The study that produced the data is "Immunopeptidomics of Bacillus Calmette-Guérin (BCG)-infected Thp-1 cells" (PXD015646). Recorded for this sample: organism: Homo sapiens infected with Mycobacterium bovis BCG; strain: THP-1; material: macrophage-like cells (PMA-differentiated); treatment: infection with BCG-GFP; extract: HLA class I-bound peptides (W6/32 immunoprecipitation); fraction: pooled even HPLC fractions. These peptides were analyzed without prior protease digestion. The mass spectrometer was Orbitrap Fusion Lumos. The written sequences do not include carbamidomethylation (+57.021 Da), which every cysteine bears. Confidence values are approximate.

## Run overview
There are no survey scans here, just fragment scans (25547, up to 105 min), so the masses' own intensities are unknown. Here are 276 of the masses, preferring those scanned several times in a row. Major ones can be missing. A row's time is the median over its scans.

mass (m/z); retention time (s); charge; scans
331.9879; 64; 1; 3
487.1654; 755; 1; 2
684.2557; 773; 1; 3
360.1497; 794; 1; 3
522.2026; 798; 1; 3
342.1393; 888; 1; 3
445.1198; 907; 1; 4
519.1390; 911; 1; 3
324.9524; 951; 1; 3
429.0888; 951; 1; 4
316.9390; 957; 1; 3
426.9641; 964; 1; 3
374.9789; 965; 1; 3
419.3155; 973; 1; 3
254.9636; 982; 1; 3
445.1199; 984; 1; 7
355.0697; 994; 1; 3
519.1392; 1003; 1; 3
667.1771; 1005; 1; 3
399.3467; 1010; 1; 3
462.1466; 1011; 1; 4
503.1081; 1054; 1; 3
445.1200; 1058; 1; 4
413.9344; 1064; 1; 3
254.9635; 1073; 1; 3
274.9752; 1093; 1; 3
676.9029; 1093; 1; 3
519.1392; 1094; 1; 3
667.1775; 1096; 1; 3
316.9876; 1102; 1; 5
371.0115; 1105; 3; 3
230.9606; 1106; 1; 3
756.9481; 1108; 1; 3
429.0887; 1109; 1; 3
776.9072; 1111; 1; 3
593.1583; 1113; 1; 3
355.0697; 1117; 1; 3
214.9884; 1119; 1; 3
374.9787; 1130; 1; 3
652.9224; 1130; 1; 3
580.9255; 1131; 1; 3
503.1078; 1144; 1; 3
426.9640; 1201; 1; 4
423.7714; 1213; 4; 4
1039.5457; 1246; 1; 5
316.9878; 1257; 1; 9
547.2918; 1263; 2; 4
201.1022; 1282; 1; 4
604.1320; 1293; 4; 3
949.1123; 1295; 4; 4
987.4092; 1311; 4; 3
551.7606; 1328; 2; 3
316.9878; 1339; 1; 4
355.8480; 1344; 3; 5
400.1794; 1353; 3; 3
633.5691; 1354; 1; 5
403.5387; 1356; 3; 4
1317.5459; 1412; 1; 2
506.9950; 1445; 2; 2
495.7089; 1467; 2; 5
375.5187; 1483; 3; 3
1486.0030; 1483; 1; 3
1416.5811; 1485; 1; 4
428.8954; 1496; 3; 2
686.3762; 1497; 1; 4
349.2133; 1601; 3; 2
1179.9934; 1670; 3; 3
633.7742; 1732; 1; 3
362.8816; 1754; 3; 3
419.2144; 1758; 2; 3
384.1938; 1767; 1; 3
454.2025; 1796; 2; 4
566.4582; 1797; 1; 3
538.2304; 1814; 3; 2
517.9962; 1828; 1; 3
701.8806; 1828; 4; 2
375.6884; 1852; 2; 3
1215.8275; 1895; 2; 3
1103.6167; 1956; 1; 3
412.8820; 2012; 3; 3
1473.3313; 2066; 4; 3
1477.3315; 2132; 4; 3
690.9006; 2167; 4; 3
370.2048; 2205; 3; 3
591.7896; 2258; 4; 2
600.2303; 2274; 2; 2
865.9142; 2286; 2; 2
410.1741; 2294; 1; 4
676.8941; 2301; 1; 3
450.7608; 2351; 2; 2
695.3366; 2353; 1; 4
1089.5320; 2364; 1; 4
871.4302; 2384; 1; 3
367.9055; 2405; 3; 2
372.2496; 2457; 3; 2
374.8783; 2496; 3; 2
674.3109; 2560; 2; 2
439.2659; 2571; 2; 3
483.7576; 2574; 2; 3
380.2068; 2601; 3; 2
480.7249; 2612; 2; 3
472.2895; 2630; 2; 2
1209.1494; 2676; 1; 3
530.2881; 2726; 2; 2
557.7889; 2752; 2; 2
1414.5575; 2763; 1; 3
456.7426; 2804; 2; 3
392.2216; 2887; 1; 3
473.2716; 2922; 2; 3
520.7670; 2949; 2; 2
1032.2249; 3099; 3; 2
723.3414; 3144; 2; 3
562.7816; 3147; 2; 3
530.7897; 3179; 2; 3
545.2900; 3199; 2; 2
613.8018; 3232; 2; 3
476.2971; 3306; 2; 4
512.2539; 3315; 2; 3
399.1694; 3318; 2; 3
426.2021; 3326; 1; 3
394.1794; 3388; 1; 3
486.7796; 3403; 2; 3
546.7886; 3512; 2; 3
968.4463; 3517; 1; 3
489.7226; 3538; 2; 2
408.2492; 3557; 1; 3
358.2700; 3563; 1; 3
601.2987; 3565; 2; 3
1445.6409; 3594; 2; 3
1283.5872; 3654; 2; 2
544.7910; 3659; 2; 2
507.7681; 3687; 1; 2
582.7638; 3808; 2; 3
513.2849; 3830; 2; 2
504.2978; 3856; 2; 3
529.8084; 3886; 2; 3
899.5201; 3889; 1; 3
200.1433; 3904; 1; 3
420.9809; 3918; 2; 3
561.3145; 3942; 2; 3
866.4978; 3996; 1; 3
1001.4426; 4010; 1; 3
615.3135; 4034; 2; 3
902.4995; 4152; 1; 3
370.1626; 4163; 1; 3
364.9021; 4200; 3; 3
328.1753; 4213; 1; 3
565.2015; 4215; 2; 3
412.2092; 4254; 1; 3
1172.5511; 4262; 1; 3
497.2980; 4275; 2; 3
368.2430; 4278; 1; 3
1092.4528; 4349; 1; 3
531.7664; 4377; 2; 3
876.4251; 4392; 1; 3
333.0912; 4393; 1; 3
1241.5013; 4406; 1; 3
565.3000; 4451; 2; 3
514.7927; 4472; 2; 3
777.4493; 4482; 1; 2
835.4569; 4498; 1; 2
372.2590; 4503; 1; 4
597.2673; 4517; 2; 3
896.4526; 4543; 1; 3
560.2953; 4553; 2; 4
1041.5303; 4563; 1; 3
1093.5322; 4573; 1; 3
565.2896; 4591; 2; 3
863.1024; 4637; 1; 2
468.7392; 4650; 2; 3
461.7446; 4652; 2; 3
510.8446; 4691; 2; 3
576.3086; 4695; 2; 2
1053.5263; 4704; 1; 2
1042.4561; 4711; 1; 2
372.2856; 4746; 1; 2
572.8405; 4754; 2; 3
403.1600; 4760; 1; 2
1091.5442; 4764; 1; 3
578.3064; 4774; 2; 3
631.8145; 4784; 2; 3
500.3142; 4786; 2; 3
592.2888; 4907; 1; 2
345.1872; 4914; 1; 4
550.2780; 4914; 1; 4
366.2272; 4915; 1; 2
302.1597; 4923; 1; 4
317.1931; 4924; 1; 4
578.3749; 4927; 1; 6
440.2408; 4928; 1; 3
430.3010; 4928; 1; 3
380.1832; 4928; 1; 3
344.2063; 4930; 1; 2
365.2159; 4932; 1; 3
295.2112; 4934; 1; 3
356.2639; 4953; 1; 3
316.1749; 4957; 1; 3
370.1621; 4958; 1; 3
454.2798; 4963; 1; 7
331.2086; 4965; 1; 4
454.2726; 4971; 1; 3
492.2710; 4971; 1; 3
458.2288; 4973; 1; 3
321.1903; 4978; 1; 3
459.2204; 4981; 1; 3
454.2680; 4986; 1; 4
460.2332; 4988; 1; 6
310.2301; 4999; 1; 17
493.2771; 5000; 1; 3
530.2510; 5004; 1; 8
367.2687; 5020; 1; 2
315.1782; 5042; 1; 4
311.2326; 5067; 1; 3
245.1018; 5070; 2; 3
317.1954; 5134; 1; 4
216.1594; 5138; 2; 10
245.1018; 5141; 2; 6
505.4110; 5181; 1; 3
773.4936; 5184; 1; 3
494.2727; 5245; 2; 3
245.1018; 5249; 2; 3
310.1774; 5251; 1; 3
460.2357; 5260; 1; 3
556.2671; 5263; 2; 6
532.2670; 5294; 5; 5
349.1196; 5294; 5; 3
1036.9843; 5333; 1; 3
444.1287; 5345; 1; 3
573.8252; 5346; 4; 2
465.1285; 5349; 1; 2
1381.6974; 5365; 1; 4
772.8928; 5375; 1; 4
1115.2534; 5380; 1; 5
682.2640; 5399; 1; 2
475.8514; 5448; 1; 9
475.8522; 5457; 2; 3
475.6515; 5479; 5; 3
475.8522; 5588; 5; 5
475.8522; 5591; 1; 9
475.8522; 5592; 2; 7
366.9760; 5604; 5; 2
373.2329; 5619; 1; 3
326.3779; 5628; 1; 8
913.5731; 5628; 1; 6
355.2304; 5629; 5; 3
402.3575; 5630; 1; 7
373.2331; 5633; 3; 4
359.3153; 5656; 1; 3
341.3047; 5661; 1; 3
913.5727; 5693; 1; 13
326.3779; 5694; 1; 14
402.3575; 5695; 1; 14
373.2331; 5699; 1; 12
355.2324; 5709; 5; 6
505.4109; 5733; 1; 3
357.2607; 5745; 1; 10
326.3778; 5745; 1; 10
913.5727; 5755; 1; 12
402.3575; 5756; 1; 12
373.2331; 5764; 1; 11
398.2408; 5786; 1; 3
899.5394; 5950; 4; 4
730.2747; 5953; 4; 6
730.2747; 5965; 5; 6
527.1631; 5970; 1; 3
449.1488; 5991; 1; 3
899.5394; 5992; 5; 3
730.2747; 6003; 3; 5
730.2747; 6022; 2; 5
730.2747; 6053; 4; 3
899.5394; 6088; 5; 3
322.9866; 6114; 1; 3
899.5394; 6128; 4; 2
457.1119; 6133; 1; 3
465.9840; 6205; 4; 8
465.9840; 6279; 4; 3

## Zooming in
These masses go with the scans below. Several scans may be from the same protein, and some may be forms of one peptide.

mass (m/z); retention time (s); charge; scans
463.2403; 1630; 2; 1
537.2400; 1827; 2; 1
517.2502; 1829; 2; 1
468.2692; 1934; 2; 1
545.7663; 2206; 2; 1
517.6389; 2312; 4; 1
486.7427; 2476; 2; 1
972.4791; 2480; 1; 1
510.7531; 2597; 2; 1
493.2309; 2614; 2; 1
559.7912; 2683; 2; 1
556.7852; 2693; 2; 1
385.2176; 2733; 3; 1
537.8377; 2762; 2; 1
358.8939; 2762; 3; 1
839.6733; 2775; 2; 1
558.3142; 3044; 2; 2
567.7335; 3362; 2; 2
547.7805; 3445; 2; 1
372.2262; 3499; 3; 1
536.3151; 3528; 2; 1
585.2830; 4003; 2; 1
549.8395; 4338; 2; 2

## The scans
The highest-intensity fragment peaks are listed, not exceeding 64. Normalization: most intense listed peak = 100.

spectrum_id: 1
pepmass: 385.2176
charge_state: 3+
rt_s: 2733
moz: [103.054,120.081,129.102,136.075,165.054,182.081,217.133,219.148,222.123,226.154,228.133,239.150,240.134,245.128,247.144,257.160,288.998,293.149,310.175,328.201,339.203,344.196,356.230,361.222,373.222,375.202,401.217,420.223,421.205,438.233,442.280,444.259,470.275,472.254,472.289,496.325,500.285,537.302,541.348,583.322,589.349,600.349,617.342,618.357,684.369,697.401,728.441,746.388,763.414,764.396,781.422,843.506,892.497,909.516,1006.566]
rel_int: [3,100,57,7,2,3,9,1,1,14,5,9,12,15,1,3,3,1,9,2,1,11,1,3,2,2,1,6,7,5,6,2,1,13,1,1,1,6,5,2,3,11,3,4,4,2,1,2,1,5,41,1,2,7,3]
Possible identities: {"FPKPFVQKY": "99%"}
From: Lysine-specific demethylase 7A (KDM7A, Q6ZMT4, Homo sapiens)
Ion assignments: imm F = 120.081 | y6 = 781.422 | b2 = 245.128 | PK internal = 226.154 | PFVQ internal = 472.254 | PFV internal = 344.196 | PFVQK internal = 600.349 | a2 = 217.133 | y2 = 310.175 | y7 = 909.516 | y3-NH3 = 421.205 | imm Y = 136.075 | y4 = 537.302 | a4 = 442.280 | y3-H2O = 420.223 | y6-NH3 = 764.396 | y3 = 438.233 | VQ internal = 228.133 | y5 = 684.369 | QK internal = 257.160 | y1 = 182.081 | y8 = 1006.566 | b5 = 617.342 | a5 = 589.349 | b3 = 373.222 | y7-NH3 = 892.497 | FVQ internal = 375.202 | PKPFVQ internal = 697.401 | KPFV internal = 472.289 | y2-NH3 = 293.149 | FV internal = 247.144 | VQK internal = 356.230 | FV-CO internal = 219.148 | b4 = 470.275

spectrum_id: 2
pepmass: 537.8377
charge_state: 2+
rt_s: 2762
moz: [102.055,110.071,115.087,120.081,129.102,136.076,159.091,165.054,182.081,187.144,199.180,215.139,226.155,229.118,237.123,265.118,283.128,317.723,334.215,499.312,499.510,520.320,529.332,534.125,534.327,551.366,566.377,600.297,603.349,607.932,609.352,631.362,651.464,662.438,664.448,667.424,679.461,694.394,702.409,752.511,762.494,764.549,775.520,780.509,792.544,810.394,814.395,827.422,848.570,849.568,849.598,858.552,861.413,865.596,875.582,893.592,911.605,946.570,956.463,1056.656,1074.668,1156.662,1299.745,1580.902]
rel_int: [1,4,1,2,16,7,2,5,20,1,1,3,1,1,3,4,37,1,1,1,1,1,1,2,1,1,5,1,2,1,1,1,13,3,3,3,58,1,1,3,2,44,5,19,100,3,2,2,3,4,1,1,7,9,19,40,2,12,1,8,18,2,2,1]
Possible identities: {"KPRALLITY": "99%"}
From: Methyltransferase-like 26 (METTL26, Q96S19, Homo sapiens)
Ion assignments: b7 = 792.544 | b6 = 679.461 | a7 = 764.549 | b8 = 893.592 | y2 = 283.128 | y1 = 182.081 | b8-H2O = 875.582 | p = 1074.668 | a6 = 651.464 | y8 = 946.570 | a8 = 865.596 | imm Y = 136.076 | b7-NH3 = 775.520 | b5 = 566.377 | y2-H2O = 265.118 | b6-NH3 = 662.438 | IT internal = 215.139 | PRALLI internal = 664.448 | PRALL internal = 551.366 | IT-CO internal = 187.144 | b2 = 226.155

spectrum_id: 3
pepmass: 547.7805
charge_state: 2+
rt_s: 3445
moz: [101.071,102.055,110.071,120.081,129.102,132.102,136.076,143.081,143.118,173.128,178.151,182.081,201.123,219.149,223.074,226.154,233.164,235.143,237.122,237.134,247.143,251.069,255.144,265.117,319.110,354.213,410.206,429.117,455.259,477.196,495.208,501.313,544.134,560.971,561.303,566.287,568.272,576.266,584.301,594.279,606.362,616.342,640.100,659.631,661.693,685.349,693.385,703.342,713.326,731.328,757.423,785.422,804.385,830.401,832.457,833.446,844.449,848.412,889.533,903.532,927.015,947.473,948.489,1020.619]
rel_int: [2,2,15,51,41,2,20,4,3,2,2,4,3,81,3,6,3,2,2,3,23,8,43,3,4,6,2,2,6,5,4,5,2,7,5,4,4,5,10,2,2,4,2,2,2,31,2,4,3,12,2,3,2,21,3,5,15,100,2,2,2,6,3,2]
Possible identities: {"FVYTETVHV": "99%"}
From: Kelch-like protein 12 (KLHL12, Q53G59, Homo sapiens)
Ion assignments: y7 = 848.412 | a2 = 219.149 | imm F = 120.081 | y2 = 255.144 | y6 = 685.349 | b2 = 247.143 | y7-H2O = 830.401 | imm Y = 136.076 | imm H = 110.071 | y5 = 584.301 | y4 = 455.259 | y8 = 947.473 | y3 = 354.213 | y5-H2O = 566.287 | YTET internal = 495.208 | YT internal = 265.117 | y2-H2O = 237.134 | TV internal = 201.123 | YT-CO internal = 237.122 | TV-CO internal = 173.128 | imm E = 102.055 | b3 = 410.206

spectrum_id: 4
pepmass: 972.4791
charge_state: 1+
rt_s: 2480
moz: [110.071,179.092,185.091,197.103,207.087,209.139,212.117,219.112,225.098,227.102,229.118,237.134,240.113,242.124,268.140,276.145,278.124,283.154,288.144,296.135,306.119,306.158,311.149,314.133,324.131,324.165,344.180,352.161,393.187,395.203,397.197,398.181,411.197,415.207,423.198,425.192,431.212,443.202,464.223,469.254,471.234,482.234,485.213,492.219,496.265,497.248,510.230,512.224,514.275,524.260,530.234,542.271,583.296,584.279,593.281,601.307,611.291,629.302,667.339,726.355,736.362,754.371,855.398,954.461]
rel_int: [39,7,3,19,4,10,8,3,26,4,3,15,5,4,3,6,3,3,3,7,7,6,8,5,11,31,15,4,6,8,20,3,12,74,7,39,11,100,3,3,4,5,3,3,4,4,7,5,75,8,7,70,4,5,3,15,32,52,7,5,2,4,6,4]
Possible identities: {"FASHVSPEV": "99%"}
From: ADP-ribosylation factor GTPase-activating protein 3 (ARFGAP3, Q9NP61, Homo sapiens)
Ion assignments: b4 = 443.202 | a5 = 514.275 | a4 = 415.207 | b5 = 542.271 | b6 = 629.302 | b4-H2O = 425.192 | imm H = 110.071 | b6-H2O = 611.291 | SHV internal = 324.165 | SH internal = 225.098 | SH-CO internal = 197.103 | a6 = 601.307 | y3 = 344.180 | HV internal = 237.134 | SHVS internal = 411.197 | y4 = 431.212 | HV-CO internal = 209.139 | ASHV internal = 395.203 | b5-H2O = 524.260 | ASH internal = 296.135 | y6 = 667.339 | b8 = 855.398 | SPE internal = 314.133 | b7 = 726.355 | p-H2O = 954.461 | PE internal = 227.102 | SH-H2O internal = 207.087 | y7 = 754.371 | y2-H2O = 229.118 | SP internal = 185.091 | ASH-H2O internal = 278.124 | b2 = 219.112 | y7-H2O = 736.362

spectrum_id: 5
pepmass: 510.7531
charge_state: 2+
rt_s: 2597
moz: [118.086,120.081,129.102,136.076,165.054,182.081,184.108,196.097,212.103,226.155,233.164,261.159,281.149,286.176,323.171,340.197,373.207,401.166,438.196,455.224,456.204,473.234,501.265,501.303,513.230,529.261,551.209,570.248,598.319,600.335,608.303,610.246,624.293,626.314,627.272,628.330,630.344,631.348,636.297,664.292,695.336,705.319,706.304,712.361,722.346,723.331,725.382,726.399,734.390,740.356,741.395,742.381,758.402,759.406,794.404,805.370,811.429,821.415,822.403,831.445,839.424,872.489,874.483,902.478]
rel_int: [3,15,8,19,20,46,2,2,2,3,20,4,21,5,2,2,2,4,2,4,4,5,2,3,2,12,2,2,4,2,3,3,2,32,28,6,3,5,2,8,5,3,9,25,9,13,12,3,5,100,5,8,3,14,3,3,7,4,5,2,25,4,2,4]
Possible identities: {"NPKDDGIVY": "99%"}
From: Paired immunoglobulin-like type 2 receptor alpha (PILRA, Q9UKJ1, Homo sapiens)
Ion assignments: b7 = 740.356 | y1 = 182.081 | PKDDGI internal = 626.314 | b6 = 627.272 | b8 = 839.424 | a7 = 712.361 | y2 = 281.149 | imm Y = 136.076 | b7-NH3 = 723.331 | b7-H2O = 722.346 | a8 = 811.429 | b8-NH3 = 822.403 | DDGI internal = 401.166 | b4 = 455.224 | b8-H2O = 821.415 | PK internal = 226.155 | b6-NH3 = 610.246 | b5 = 570.248 | PKDDG internal = 513.230 | b2 = 212.103 | a2 = 184.108 | b3-NH3 = 323.171 | b4-NH3 = 438.196 | b3 = 340.197
Further peaks fit a co-eluting peptide: FLQEKSPAV, charge 2, m/z 509.78; its peaks: y1 = 118.086 | b2 = 261.159 | y3 = 286.176 | y4 = 373.207 | y5 = 501.303 | y6 = 630.344 | y7 = 758.402

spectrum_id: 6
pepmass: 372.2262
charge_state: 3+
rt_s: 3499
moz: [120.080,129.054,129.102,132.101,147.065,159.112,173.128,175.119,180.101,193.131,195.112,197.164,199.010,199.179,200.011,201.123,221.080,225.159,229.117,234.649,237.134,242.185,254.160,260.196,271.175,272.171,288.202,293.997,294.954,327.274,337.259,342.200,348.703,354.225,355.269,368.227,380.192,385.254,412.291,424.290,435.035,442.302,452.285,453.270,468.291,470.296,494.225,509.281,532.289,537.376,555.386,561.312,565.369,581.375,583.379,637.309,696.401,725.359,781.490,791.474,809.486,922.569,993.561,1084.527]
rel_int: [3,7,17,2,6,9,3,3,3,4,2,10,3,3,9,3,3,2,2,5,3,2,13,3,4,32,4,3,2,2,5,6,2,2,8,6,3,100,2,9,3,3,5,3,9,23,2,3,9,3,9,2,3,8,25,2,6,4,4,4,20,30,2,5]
Possible identities: {"KLLDLM[Oxidation]PRL": "99%"}
From: Integrator complex subunit 4 (INTS4, Q96HW7, Homo sapiens)
Ion assignments: y3 = 385.254 | y8-CH4SO = 922.569 | b5 = 583.379 | b4 = 470.296 | y7-CH4SO = 809.486 | PR internal = 254.160 | a5 = 555.386 | y4-CH4SO = 468.291 | y4 = 532.289 | y5-CH4SO = 581.375 | b3 = 355.269 | y6-CH4SO = 696.401 | y3-NH3 = 368.227 | LLD internal = 342.200 | b4-H2O = 452.285 | b3-H2O = 337.259 | y3++ = 193.131 | y2 = 288.202 | y2-NH3 = 271.175 | b5-H2O = 565.369 | b4-NH3 = 453.270 | a4 = 442.302 | LD-CO internal = 201.123 | a3 = 327.274 | LD internal = 229.117 | y1 = 132.101 | b2 = 242.185 | b2-NH3 = 225.159

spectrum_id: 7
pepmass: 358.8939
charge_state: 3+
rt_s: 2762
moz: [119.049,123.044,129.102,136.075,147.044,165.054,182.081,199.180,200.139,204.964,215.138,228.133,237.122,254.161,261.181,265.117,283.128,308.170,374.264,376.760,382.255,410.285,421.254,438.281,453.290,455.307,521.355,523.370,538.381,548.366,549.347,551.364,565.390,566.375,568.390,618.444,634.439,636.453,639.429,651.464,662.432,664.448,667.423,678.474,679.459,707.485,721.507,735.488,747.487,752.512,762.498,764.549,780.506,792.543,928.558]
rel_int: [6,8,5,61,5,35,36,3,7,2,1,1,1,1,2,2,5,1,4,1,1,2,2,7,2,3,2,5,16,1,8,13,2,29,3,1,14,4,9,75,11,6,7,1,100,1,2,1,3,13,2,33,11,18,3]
Same neutral mass as scan 2, in a different charge state and at about the same time. The peaks in common include that scan's b5, b6, b7, y1 and y2.
Possible identities: {"KPRALLITY": "99%"}
From: Methyltransferase-like 26 (METTL26, Q96S19, Homo sapiens)
Ion assignments: b6 = 679.459 | a6 = 651.464 | imm Y = 136.075 | y1 = 182.081 | a7 = 764.549 | b5 = 566.375 | b7 = 792.543 | a5 = 538.381 | PRALL internal = 551.364 | b6-NH3 = 662.432 | b5-NH3 = 549.347 | PRAL internal = 438.281 | PRALLI internal = 664.448 | y2 = 283.128 | y8-H2O = 928.558 | b4 = 453.290 | y2-H2O = 265.117 | b5-H2O = 548.366 | IT internal = 215.138 | b3 = 382.255 | PR internal = 254.161

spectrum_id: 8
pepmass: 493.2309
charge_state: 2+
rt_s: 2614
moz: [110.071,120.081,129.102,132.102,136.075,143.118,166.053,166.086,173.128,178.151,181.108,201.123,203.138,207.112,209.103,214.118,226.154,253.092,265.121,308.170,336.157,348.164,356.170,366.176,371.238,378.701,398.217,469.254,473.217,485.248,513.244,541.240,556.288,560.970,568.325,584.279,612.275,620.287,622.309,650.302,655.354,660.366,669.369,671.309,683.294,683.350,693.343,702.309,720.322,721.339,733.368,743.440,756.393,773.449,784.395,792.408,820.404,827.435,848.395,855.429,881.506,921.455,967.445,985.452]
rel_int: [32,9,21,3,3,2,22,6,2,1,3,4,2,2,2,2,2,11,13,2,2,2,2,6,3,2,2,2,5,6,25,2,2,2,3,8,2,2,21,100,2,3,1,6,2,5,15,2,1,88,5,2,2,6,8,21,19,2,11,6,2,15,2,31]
Possible identities: {"HDLFHAVM[Oxidation]": "99%"}
From: Vacuolar protein sorting-associated protein 52 homolog (VPS52, Q8N1B4, Homo sapiens)
Ion assignments: b5 = 650.302 | b6 = 721.339 | imm H = 110.071 | p = 985.452 | b4 = 513.244 | y1 = 166.053 | a5 = 622.309 | a7 = 792.408 | b7 = 820.404 | a6 = 693.343 | y2 = 265.121 | b2 = 253.092 | y7 = 848.395 | imm F = 120.081 | y7-CH4SO = 784.395 | a4 = 485.248 | b3 = 366.176 | y4 = 473.217 | y6 = 733.368 | y2-CH4SO = 201.123 | HA-CO internal = 181.108 | b3-H2O = 348.164 | LFH internal = 398.217 | HA internal = 209.103 | y3 = 336.157 | LFHA internal = 469.254 | HAV internal = 308.170 | FHA internal = 356.170 | y5-CH4SO = 556.288 | y5 = 620.287 | y6-CH4SO = 669.369

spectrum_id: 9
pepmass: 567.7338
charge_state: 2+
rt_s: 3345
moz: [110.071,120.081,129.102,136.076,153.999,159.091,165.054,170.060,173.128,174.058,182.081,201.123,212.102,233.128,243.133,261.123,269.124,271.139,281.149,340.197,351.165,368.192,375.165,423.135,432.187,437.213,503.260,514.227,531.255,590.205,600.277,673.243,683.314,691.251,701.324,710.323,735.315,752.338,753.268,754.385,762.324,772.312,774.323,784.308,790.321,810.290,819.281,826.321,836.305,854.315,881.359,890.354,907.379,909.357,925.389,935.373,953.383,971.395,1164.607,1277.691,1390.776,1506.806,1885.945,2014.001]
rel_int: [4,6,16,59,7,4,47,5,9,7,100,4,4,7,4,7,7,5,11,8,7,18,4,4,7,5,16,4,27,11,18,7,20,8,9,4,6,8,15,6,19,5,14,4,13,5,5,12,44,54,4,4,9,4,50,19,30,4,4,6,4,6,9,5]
Possible identities: no peptide assigned

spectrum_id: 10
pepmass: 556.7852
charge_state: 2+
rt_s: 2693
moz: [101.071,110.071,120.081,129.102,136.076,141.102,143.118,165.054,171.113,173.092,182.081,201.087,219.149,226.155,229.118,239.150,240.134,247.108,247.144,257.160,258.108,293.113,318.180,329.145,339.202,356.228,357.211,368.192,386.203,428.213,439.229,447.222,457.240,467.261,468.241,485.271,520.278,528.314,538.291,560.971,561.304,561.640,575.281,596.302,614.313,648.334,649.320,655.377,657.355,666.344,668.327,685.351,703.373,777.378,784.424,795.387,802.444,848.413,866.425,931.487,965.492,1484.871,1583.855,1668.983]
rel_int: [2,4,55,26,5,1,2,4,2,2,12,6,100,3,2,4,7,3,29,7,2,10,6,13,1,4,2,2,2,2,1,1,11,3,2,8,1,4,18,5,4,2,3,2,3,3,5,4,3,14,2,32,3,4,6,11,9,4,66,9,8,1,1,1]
Possible identities: {"FVAEQKVEY": "99%"}
From: Eukaryotic translation initiation factor 4 gamma 1 (EIF4G1, Q04637, Homo sapiens)
Ion assignments: a2 = 219.149 | y7 = 866.425 | imm F = 120.081 | b2 = 247.144 | y4 = 538.291 | y5 = 666.344 | AEQ internal = 329.145 | y1 = 182.081 | b8-H2O++ = 457.240 | y6 = 795.387 | y2-H2O = 293.113 | b7 = 802.444 | b8 = 931.487 | y8 = 965.492 | EQKV internal = 485.271 | QK internal = 257.160 | AE internal = 201.087 | b3 = 318.180 | imm Y = 136.076 | y5-NH3 = 649.320 | y7-H2O = 848.413 | y6-H2O = 777.378 | QKV internal = 356.228 | y5-H2O = 648.334 | b6 = 703.373 | b5 = 575.281 | AE-CO internal = 173.092 | imm Q = 101.071 | EQ internal = 258.108 | EQK internal = 386.203 | EQK-H2O internal = 368.192 | VA-CO internal = 143.118 | VA internal = 171.113 | KVE internal = 357.211 | VAEQ internal = 428.213 | VE internal = 229.118 | b4 = 447.222 | KVE-H2O internal = 339.202 | y4-H2O = 520.278

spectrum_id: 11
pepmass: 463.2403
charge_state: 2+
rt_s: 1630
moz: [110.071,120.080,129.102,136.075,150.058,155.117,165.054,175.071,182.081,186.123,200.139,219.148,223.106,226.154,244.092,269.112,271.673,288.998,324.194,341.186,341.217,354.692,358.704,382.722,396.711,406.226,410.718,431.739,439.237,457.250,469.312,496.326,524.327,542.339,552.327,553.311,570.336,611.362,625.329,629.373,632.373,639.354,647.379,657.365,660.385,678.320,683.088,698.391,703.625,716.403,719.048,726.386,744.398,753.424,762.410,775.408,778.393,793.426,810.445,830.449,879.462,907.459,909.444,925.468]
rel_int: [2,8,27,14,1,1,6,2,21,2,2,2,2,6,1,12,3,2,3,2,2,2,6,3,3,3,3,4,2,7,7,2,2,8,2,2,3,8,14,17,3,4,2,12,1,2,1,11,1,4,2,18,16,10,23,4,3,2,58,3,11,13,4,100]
Possible identities: {"DGKRISSY": "98%"}
From: Protein KHNYN (KHNYN, O15037, Homo sapiens)
Ion assignments: p = 925.468 | y7 = 810.445 | y1 = 182.081 | b7-H2O = 726.386 | a6 = 629.373 | b7 = 744.398 | imm Y = 136.075 | y5 = 625.329 | y2 = 269.112 | b6 = 657.365 | y6 = 753.424 | a5 = 542.339 | b4 = 457.250 | b6-H2O = 639.354 | a7 = 716.403 | b5 = 570.336 | b5-NH3 = 553.311 | b4-H2O = 439.237 | b5-H2O = 552.327

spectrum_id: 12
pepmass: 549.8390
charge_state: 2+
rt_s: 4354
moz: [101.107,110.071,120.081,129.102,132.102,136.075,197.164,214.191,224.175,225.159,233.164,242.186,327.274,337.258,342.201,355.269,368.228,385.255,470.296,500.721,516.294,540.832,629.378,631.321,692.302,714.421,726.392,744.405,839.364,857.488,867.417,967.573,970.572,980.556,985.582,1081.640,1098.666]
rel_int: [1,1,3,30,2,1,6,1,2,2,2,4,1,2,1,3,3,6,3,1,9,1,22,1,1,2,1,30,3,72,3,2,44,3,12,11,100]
Relative to scan 6, the neutral mass is about 15.99 Da lighter. Recurring here: that scan's b2, b3, b4, y1 and y3. Moved by the same mass: that scan's y4 to 516.294.
Possible identities: {"KLLDLMPRL": "99%"}
From: Integrator complex subunit 4 (INTS4, Q96HW7, Homo sapiens)
Ion assignments: p = 1098.666 | y7 = 857.488 | y8 = 970.572 | y6 = 744.405 | y5 = 629.378 | y4 = 516.294 | y3 = 385.255 | b2 = 242.186 | b4 = 470.296 | y3-NH3 = 368.228 | b3 = 355.269 | b2-H2O = 224.175 | b2-NH3 = 225.159 | b3-H2O = 337.258 | b8 = 967.573 | b6 = 714.421 | y1 = 132.102 | y6-H2O = 726.392 | LLD internal = 342.201 | a1 = 101.107 | a2 = 214.191 | p-H2O++ = 540.832 | a3 = 327.274

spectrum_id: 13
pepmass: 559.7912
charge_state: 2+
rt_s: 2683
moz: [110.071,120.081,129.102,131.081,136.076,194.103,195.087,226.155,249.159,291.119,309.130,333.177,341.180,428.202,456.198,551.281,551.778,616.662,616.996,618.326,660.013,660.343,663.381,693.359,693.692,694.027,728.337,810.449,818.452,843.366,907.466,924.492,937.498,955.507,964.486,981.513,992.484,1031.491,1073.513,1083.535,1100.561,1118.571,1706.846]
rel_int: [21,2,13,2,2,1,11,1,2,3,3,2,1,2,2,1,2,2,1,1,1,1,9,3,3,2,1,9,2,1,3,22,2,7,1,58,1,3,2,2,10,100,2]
Possible identities: no confident match

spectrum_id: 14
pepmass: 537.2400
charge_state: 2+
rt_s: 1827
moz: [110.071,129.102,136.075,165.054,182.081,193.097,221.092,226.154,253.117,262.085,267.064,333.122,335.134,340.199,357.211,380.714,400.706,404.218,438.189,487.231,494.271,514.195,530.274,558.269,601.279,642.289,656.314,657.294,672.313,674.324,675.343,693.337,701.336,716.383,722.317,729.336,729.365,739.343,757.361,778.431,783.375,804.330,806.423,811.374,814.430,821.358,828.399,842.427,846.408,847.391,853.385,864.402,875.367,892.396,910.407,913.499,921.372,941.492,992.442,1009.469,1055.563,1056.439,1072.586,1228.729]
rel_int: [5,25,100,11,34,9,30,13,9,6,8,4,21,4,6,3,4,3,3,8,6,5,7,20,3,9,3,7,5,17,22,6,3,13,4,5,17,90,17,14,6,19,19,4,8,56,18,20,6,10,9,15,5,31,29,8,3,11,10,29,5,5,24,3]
Possible identities: {"YGNPKNM[Oxidation]AY": "99%"}
From: Protein FAM168A (FAM168A, Q92567, Homo sapiens)
Ion assignments: imm Y = 136.075 | y6 = 739.343 | b7 = 821.358 | y1 = 182.081 | b8 = 892.396 | b2 = 221.092 | y8 = 910.407 | y6-CH4SO = 675.343 | b3 = 335.134 | PKNM[Oxidation]A internal = 558.269 | b7-NH3 = 804.330 | b8-CH4SO = 828.399 | b7-CH4SO = 757.361 | b6 = 674.324 | a8 = 864.402 | PK internal = 226.154 | y7 = 853.385 | a2 = 193.097 | y2 = 253.117 | y5 = 642.289 | PKNM[Oxidation] internal = 487.231 | b6-NH3 = 657.294 | y8-CH4SO = 846.408 | NM[Oxidation] internal = 262.085 | b8-NH3 = 875.367 | y4 = 514.195 | NPK internal = 340.199 | NM[Oxidation]A internal = 333.122 | y6-NH3 = 722.317 | b6-H2O = 656.314 | b8-NH3++ = 438.189

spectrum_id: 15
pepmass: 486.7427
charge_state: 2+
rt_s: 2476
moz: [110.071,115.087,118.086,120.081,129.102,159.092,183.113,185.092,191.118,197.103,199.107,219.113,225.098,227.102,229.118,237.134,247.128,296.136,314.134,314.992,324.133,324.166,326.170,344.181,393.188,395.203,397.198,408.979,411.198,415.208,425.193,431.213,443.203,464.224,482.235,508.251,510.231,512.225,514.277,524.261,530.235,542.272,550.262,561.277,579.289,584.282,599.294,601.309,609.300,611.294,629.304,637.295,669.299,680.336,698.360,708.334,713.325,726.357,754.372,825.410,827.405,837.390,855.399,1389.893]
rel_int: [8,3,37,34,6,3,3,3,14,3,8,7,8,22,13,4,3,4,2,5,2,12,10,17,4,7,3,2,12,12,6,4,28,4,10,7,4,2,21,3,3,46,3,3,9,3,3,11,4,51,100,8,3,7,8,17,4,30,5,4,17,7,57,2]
Same neutral mass as scan 4, in a different charge state and at about the same time. The peaks in common include scan 4's b4, b5, b6, b7, b8, y3, y4 and y7.
Possible identities: {"FASHVSPEV": "99%"}
From: ADP-ribosylation factor GTPase-activating protein 3 (ARFGAP3, Q9NP61, Homo sapiens)
Ion assignments: b6 = 629.304 | b8 = 855.399 | b6-H2O = 611.294 | b5 = 542.272 | y1 = 118.086 | imm F = 120.081 | b7 = 726.357 | b4 = 443.203 | PE internal = 227.102 | a5 = 514.277 | a8 = 827.405 | y3 = 344.181 | a2 = 191.118 | y2-H2O = 229.118 | SHV internal = 324.166 | a4 = 415.208 | SHVS internal = 411.198 | a6 = 601.309 | y3-H2O = 326.170 | SH internal = 225.098 | a7 = 698.360 | PE-CO internal = 199.107 | imm H = 110.071 | b2 = 219.113 | b8-H2O = 837.390 | ASHV internal = 395.203 | b4-H2O = 425.193 | y7 = 754.372 | HV internal = 237.134 | ASH internal = 296.136 | y4 = 431.213 | y8 = 825.410 | b5-H2O = 524.261 | SH-CO internal = 197.103 | SP internal = 185.092 | y2 = 247.128 | SPE internal = 314.134

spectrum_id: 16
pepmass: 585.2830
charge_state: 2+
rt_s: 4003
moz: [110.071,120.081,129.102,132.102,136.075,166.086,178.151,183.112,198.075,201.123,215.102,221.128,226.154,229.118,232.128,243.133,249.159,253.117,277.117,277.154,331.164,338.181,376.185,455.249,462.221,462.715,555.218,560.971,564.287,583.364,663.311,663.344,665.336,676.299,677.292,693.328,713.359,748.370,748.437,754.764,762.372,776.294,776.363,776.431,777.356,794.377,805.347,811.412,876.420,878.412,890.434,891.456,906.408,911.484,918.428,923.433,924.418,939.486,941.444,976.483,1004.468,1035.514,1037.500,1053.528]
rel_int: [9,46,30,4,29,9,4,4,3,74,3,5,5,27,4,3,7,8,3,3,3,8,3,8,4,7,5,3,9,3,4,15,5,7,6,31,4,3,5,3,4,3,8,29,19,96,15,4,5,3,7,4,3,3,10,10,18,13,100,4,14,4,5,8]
Possible identities: {"DLFTERNQF": "99%"}
From: Huntingtin (HTT, P42858, Homo sapiens)
Ion assignments: y7 = 941.444 | y6 = 794.377 | a2 = 201.123 | imm F = 120.081 | y5 = 693.328 | b2 = 229.118 | y6-NH3 = 777.356 | y7-NH3 = 924.418 | b8 = 1004.468 | y7-H2O = 923.433 | y1 = 166.086 | y4 = 564.287 | y6-H2O = 776.363 | y7-NH3++ = 462.715 | y5-NH3 = 676.299 | b7 = 876.420 | y8-NH3 = 1037.500 | a8 = 976.483 | b6 = 762.372 | y7-H2O++ = 462.221 | b3 = 376.185 | y2-NH3 = 277.117

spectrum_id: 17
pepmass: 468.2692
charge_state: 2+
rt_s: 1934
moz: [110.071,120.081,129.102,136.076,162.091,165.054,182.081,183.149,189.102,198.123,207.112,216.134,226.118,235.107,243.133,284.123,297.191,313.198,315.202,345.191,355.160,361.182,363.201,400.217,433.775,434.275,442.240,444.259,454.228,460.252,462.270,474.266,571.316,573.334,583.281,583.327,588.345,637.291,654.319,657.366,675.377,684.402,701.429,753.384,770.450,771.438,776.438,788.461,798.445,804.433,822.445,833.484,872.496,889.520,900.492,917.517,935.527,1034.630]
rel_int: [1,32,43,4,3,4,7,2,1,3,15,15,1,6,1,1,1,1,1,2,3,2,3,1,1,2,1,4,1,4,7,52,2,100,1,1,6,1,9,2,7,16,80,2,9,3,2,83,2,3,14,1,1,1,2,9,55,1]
Possible identities: {"FSKVGREL": "99%"}
From: Ectopic P granules protein 5 homolog (EPG5, Q9HCE0, Homo sapiens)
Ion assignments: y5 = 573.334 | y7 = 788.461 | y6 = 701.429 | p = 935.527 | y4 = 474.266 | imm F = 120.081 | y6-NH3 = 684.402 | a2 = 207.112 | SK internal = 216.134 | y7-H2O = 770.450 | b4 = 462.270 | b2 = 235.107 | b4-H2O = 444.259 | b7 = 804.433 | b3 = 363.201 | SK-H2O internal = 198.123 | y7-NH3 = 771.438 | a7 = 776.438 | a4 = 434.275 | b3-H2O = 345.191 | VGR internal = 313.198 | SKV internal = 315.202 | y2-H2O = 243.133 | y3-NH3 = 400.217 | SKV-H2O internal = 297.191 | VGRE internal = 442.240

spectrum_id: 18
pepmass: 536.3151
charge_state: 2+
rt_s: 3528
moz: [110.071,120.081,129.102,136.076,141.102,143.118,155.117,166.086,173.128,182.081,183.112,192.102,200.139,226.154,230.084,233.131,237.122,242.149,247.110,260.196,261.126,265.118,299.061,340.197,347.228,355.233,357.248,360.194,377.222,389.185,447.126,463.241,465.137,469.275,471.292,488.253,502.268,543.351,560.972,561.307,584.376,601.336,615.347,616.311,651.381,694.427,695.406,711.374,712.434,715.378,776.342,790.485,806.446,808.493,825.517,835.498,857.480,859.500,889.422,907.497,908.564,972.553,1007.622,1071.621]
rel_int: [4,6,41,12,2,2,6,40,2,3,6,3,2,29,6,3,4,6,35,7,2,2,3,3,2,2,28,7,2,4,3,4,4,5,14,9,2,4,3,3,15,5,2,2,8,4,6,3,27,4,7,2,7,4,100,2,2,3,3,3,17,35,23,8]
Possible identities: {"VM[Oxidation]LQINPKL": "99%"}
From: Girdin (CCDC88A, Q3V6T2, Homo sapiens)
Ion assignments: y7 = 825.517 | b2 = 247.110 | y8 = 972.553 | PK internal = 226.154 | y3 = 357.248 | y6 = 712.434 | y5 = 584.376 | y4 = 471.292 | b4 = 488.253 | p = 1071.621 | b6-CH4SO = 651.381 | b3 = 360.194 | y2 = 260.196 | LQ internal = 242.149 | b2-CH4SO = 183.112 | y6-NH3 = 695.406 | LQIN internal = 469.275 | b5 = 601.336 | b6 = 715.378 | M[Oxidation]LQ internal = 389.185 | y7-NH3 = 808.493 | NPK internal = 340.197 | M[Oxidation]L-CO internal = 233.131 | M[Oxidation]L internal = 261.126 | LQI internal = 355.233 | M[Oxidation]LQI internal = 502.268

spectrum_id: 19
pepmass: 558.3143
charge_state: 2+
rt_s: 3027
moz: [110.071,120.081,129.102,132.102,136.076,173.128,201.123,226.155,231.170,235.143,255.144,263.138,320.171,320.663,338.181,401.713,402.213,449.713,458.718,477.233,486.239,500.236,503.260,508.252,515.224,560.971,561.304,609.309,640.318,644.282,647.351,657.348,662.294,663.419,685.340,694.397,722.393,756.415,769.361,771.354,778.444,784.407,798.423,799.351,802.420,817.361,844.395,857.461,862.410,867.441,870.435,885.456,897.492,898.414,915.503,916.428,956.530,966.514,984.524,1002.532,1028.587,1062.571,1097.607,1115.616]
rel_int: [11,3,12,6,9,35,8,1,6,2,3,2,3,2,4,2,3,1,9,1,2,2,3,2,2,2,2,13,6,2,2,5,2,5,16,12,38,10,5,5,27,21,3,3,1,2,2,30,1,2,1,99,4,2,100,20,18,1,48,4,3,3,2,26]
Possible identities: {"SLHDRIYVI": "99%"}
From: Kelch-like protein 12 (KLHL12, Q53G59, Homo sapiens)
Ion assignments: y7 = 915.503 | b7 = 885.456 | b8 = 984.524 | b6 = 722.393 | a2 = 173.128 | a7 = 857.461 | y6 = 778.444 | p = 1115.616 | a8 = 956.530 | b5 = 609.309 | a6 = 694.397 | imm H = 110.071 | imm Y = 136.076 | b2 = 201.123 | y2 = 231.170 | y1 = 132.102 | y5 = 663.419 | b3 = 338.181 | y7-H2O = 897.492 | y8 = 1028.587 | b3-H2O = 320.171 | YV-CO internal = 235.143 | YV internal = 263.138 | b7-H2O = 867.441 | b8-H2O = 966.514

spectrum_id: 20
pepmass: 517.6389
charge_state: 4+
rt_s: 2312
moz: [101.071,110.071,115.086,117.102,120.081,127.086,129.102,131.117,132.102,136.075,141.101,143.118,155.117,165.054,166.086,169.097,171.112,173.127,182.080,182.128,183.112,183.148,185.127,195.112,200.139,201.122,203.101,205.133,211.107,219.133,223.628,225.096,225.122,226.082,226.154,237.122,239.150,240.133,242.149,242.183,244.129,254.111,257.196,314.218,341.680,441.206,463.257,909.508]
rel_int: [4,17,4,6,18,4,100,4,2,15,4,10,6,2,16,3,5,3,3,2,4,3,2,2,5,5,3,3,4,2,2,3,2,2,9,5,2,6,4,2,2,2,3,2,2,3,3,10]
Possible identities: unassigned

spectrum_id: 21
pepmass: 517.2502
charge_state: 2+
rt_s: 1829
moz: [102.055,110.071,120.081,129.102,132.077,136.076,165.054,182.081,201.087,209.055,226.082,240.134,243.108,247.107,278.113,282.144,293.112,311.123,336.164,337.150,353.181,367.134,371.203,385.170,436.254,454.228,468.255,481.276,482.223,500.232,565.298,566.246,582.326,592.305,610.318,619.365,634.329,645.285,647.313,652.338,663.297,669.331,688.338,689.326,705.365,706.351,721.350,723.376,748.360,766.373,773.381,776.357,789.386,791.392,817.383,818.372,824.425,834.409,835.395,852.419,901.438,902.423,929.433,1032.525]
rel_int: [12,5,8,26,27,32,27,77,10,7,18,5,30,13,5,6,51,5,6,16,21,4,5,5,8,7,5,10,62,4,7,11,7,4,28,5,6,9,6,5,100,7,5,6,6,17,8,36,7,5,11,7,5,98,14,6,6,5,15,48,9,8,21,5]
Possible identities: {"NQKPPSAEY": "99%"}
From: Microtubule-actin cross-linking factor 1, isoforms 1/2/3/4/5 (MACF1, Q9UPN3, Homo sapiens)
Ion assignments: y6 = 663.297 | y7 = 791.392 | y1 = 182.081 | PPSAE internal = 482.223 | y2-H2O = 293.112 | b8 = 852.419 | b7 = 723.376 | imm Y = 136.076 | b2 = 243.108 | PPSA internal = 353.181 | b2-NH3 = 226.082 | b7-NH3 = 706.351 | b8-NH3 = 835.395 | imm E = 102.055 | y5 = 566.246 | y7-H2O = 773.381 | AE internal = 201.087 | y8-H2O = 901.438 | y6-H2O = 645.285 | y8-NH3 = 902.423 | PPS internal = 282.144 | a8 = 824.425 | b7-H2O = 705.365 | b6-H2O = 634.329 | b4 = 468.255 | b6 = 652.338 | b3 = 371.203 | b8-H2O = 834.409 | y2 = 311.123 | PSAE internal = 385.170

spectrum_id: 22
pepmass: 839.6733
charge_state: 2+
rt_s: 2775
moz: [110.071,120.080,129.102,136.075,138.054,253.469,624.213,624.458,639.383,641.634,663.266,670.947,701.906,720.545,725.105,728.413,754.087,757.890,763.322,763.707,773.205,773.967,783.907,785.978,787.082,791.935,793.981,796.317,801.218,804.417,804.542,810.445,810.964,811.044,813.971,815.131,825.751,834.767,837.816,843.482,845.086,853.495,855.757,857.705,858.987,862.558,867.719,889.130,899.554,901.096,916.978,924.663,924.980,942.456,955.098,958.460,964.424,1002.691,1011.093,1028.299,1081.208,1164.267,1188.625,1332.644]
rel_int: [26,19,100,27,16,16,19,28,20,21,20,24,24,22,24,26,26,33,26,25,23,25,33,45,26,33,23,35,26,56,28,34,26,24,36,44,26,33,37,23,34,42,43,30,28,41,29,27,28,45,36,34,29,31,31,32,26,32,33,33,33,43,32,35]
Possible identities: not identified

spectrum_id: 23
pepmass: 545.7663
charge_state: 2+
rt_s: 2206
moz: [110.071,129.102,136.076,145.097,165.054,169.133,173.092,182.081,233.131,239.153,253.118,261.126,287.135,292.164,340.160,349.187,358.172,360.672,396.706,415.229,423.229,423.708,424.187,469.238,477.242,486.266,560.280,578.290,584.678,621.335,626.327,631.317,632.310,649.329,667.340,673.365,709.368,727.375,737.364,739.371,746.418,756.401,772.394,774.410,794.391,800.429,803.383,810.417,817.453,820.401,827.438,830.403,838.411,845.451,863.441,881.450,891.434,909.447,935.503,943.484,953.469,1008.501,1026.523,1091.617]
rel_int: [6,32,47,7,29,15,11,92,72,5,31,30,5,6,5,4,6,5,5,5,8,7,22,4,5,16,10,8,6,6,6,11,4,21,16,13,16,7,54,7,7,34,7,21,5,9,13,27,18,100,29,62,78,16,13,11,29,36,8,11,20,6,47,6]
Possible identities: {"M[Oxidation]LYKGQTAY": "99%"}
From: Zinc finger MYM-type protein 6 (ZMYM6, O95789, Homo sapiens)
Ion assignments: b7-H2O = 820.401 | y1 = 182.081 | b7 = 838.411 | a2 = 233.131 | y7 = 830.403 | b6 = 737.364 | imm Y = 136.076 | b8 = 909.447 | y2 = 253.118 | b2 = 261.126 | b8-H2O = 891.434 | a7 = 810.417 | b3 = 424.187 | b7-CH4SO = 774.410 | y6-H2O = 649.329 | a6 = 709.368 | y6 = 667.340 | b8-CH4SO = 845.451 | b6-CH4SO = 673.365 | TA internal = 173.092 | a8 = 881.450 | y8 = 943.484 | TA-CO internal = 145.097 | YK internal = 292.164 | GQTA internal = 358.172 | b6-NH3++ = 360.672 | GQT internal = 287.135 | KGQT internal = 415.229 | YKGQ internal = 477.242 | YKG internal = 349.187

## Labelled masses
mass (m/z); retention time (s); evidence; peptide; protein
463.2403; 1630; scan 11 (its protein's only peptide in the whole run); DGKRISSY; KHNYN (rests on one peptide)
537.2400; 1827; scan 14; YGNPKNM[Oxidation]AY; FAM168A
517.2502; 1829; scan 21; NQKPPSAEY; MACF1
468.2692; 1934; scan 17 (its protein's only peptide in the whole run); FSKVGREL; EPG5 (rests on one peptide)
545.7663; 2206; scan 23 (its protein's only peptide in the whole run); M[Oxidation]LYKGQTAY; ZMYM6 (rests on one peptide)
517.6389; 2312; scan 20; unlabelled; -
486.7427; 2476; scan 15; FASHVSPEV; ARFGAP3
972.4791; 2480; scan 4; FASHVSPEV; ARFGAP3
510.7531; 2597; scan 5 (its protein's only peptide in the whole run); NPKDDGIVY; PILRA (rests on one peptide)
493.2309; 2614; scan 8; HDLFHAVM[Oxidation]; VPS52
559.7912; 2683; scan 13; unlabelled; -
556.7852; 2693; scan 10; FVAEQKVEY; EIF4G1
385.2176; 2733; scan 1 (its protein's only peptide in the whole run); FPKPFVQKY; KDM7A (rests on one peptide)
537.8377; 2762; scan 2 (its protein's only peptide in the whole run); KPRALLITY; METTL26 (rests on one peptide)
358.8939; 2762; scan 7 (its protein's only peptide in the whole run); KPRALLITY; METTL26 (rests on one peptide)
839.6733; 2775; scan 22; unlabelled; -
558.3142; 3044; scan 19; SLHDRIYVI; KLHL12
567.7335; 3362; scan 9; unlabelled; -
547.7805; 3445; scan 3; FVYTETVHV; KLHL12
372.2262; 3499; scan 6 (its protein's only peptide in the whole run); KLLDLM[Oxidation]PRL; INTS4 (rests on one peptide)
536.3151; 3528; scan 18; VM[Oxidation]LQINPKL; CCDC88A
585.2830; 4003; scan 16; DLFTERNQF; HTT
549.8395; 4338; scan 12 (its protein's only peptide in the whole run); KLLDLMPRL; INTS4 (rests on one peptide)

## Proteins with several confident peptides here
- Scans 3 and 19: 2 peptides of Kelch-like protein 12 (KLHL12, Q53G59, Homo sapiens). These scans cover residues 90-98 and 326-334 of its 568 residues.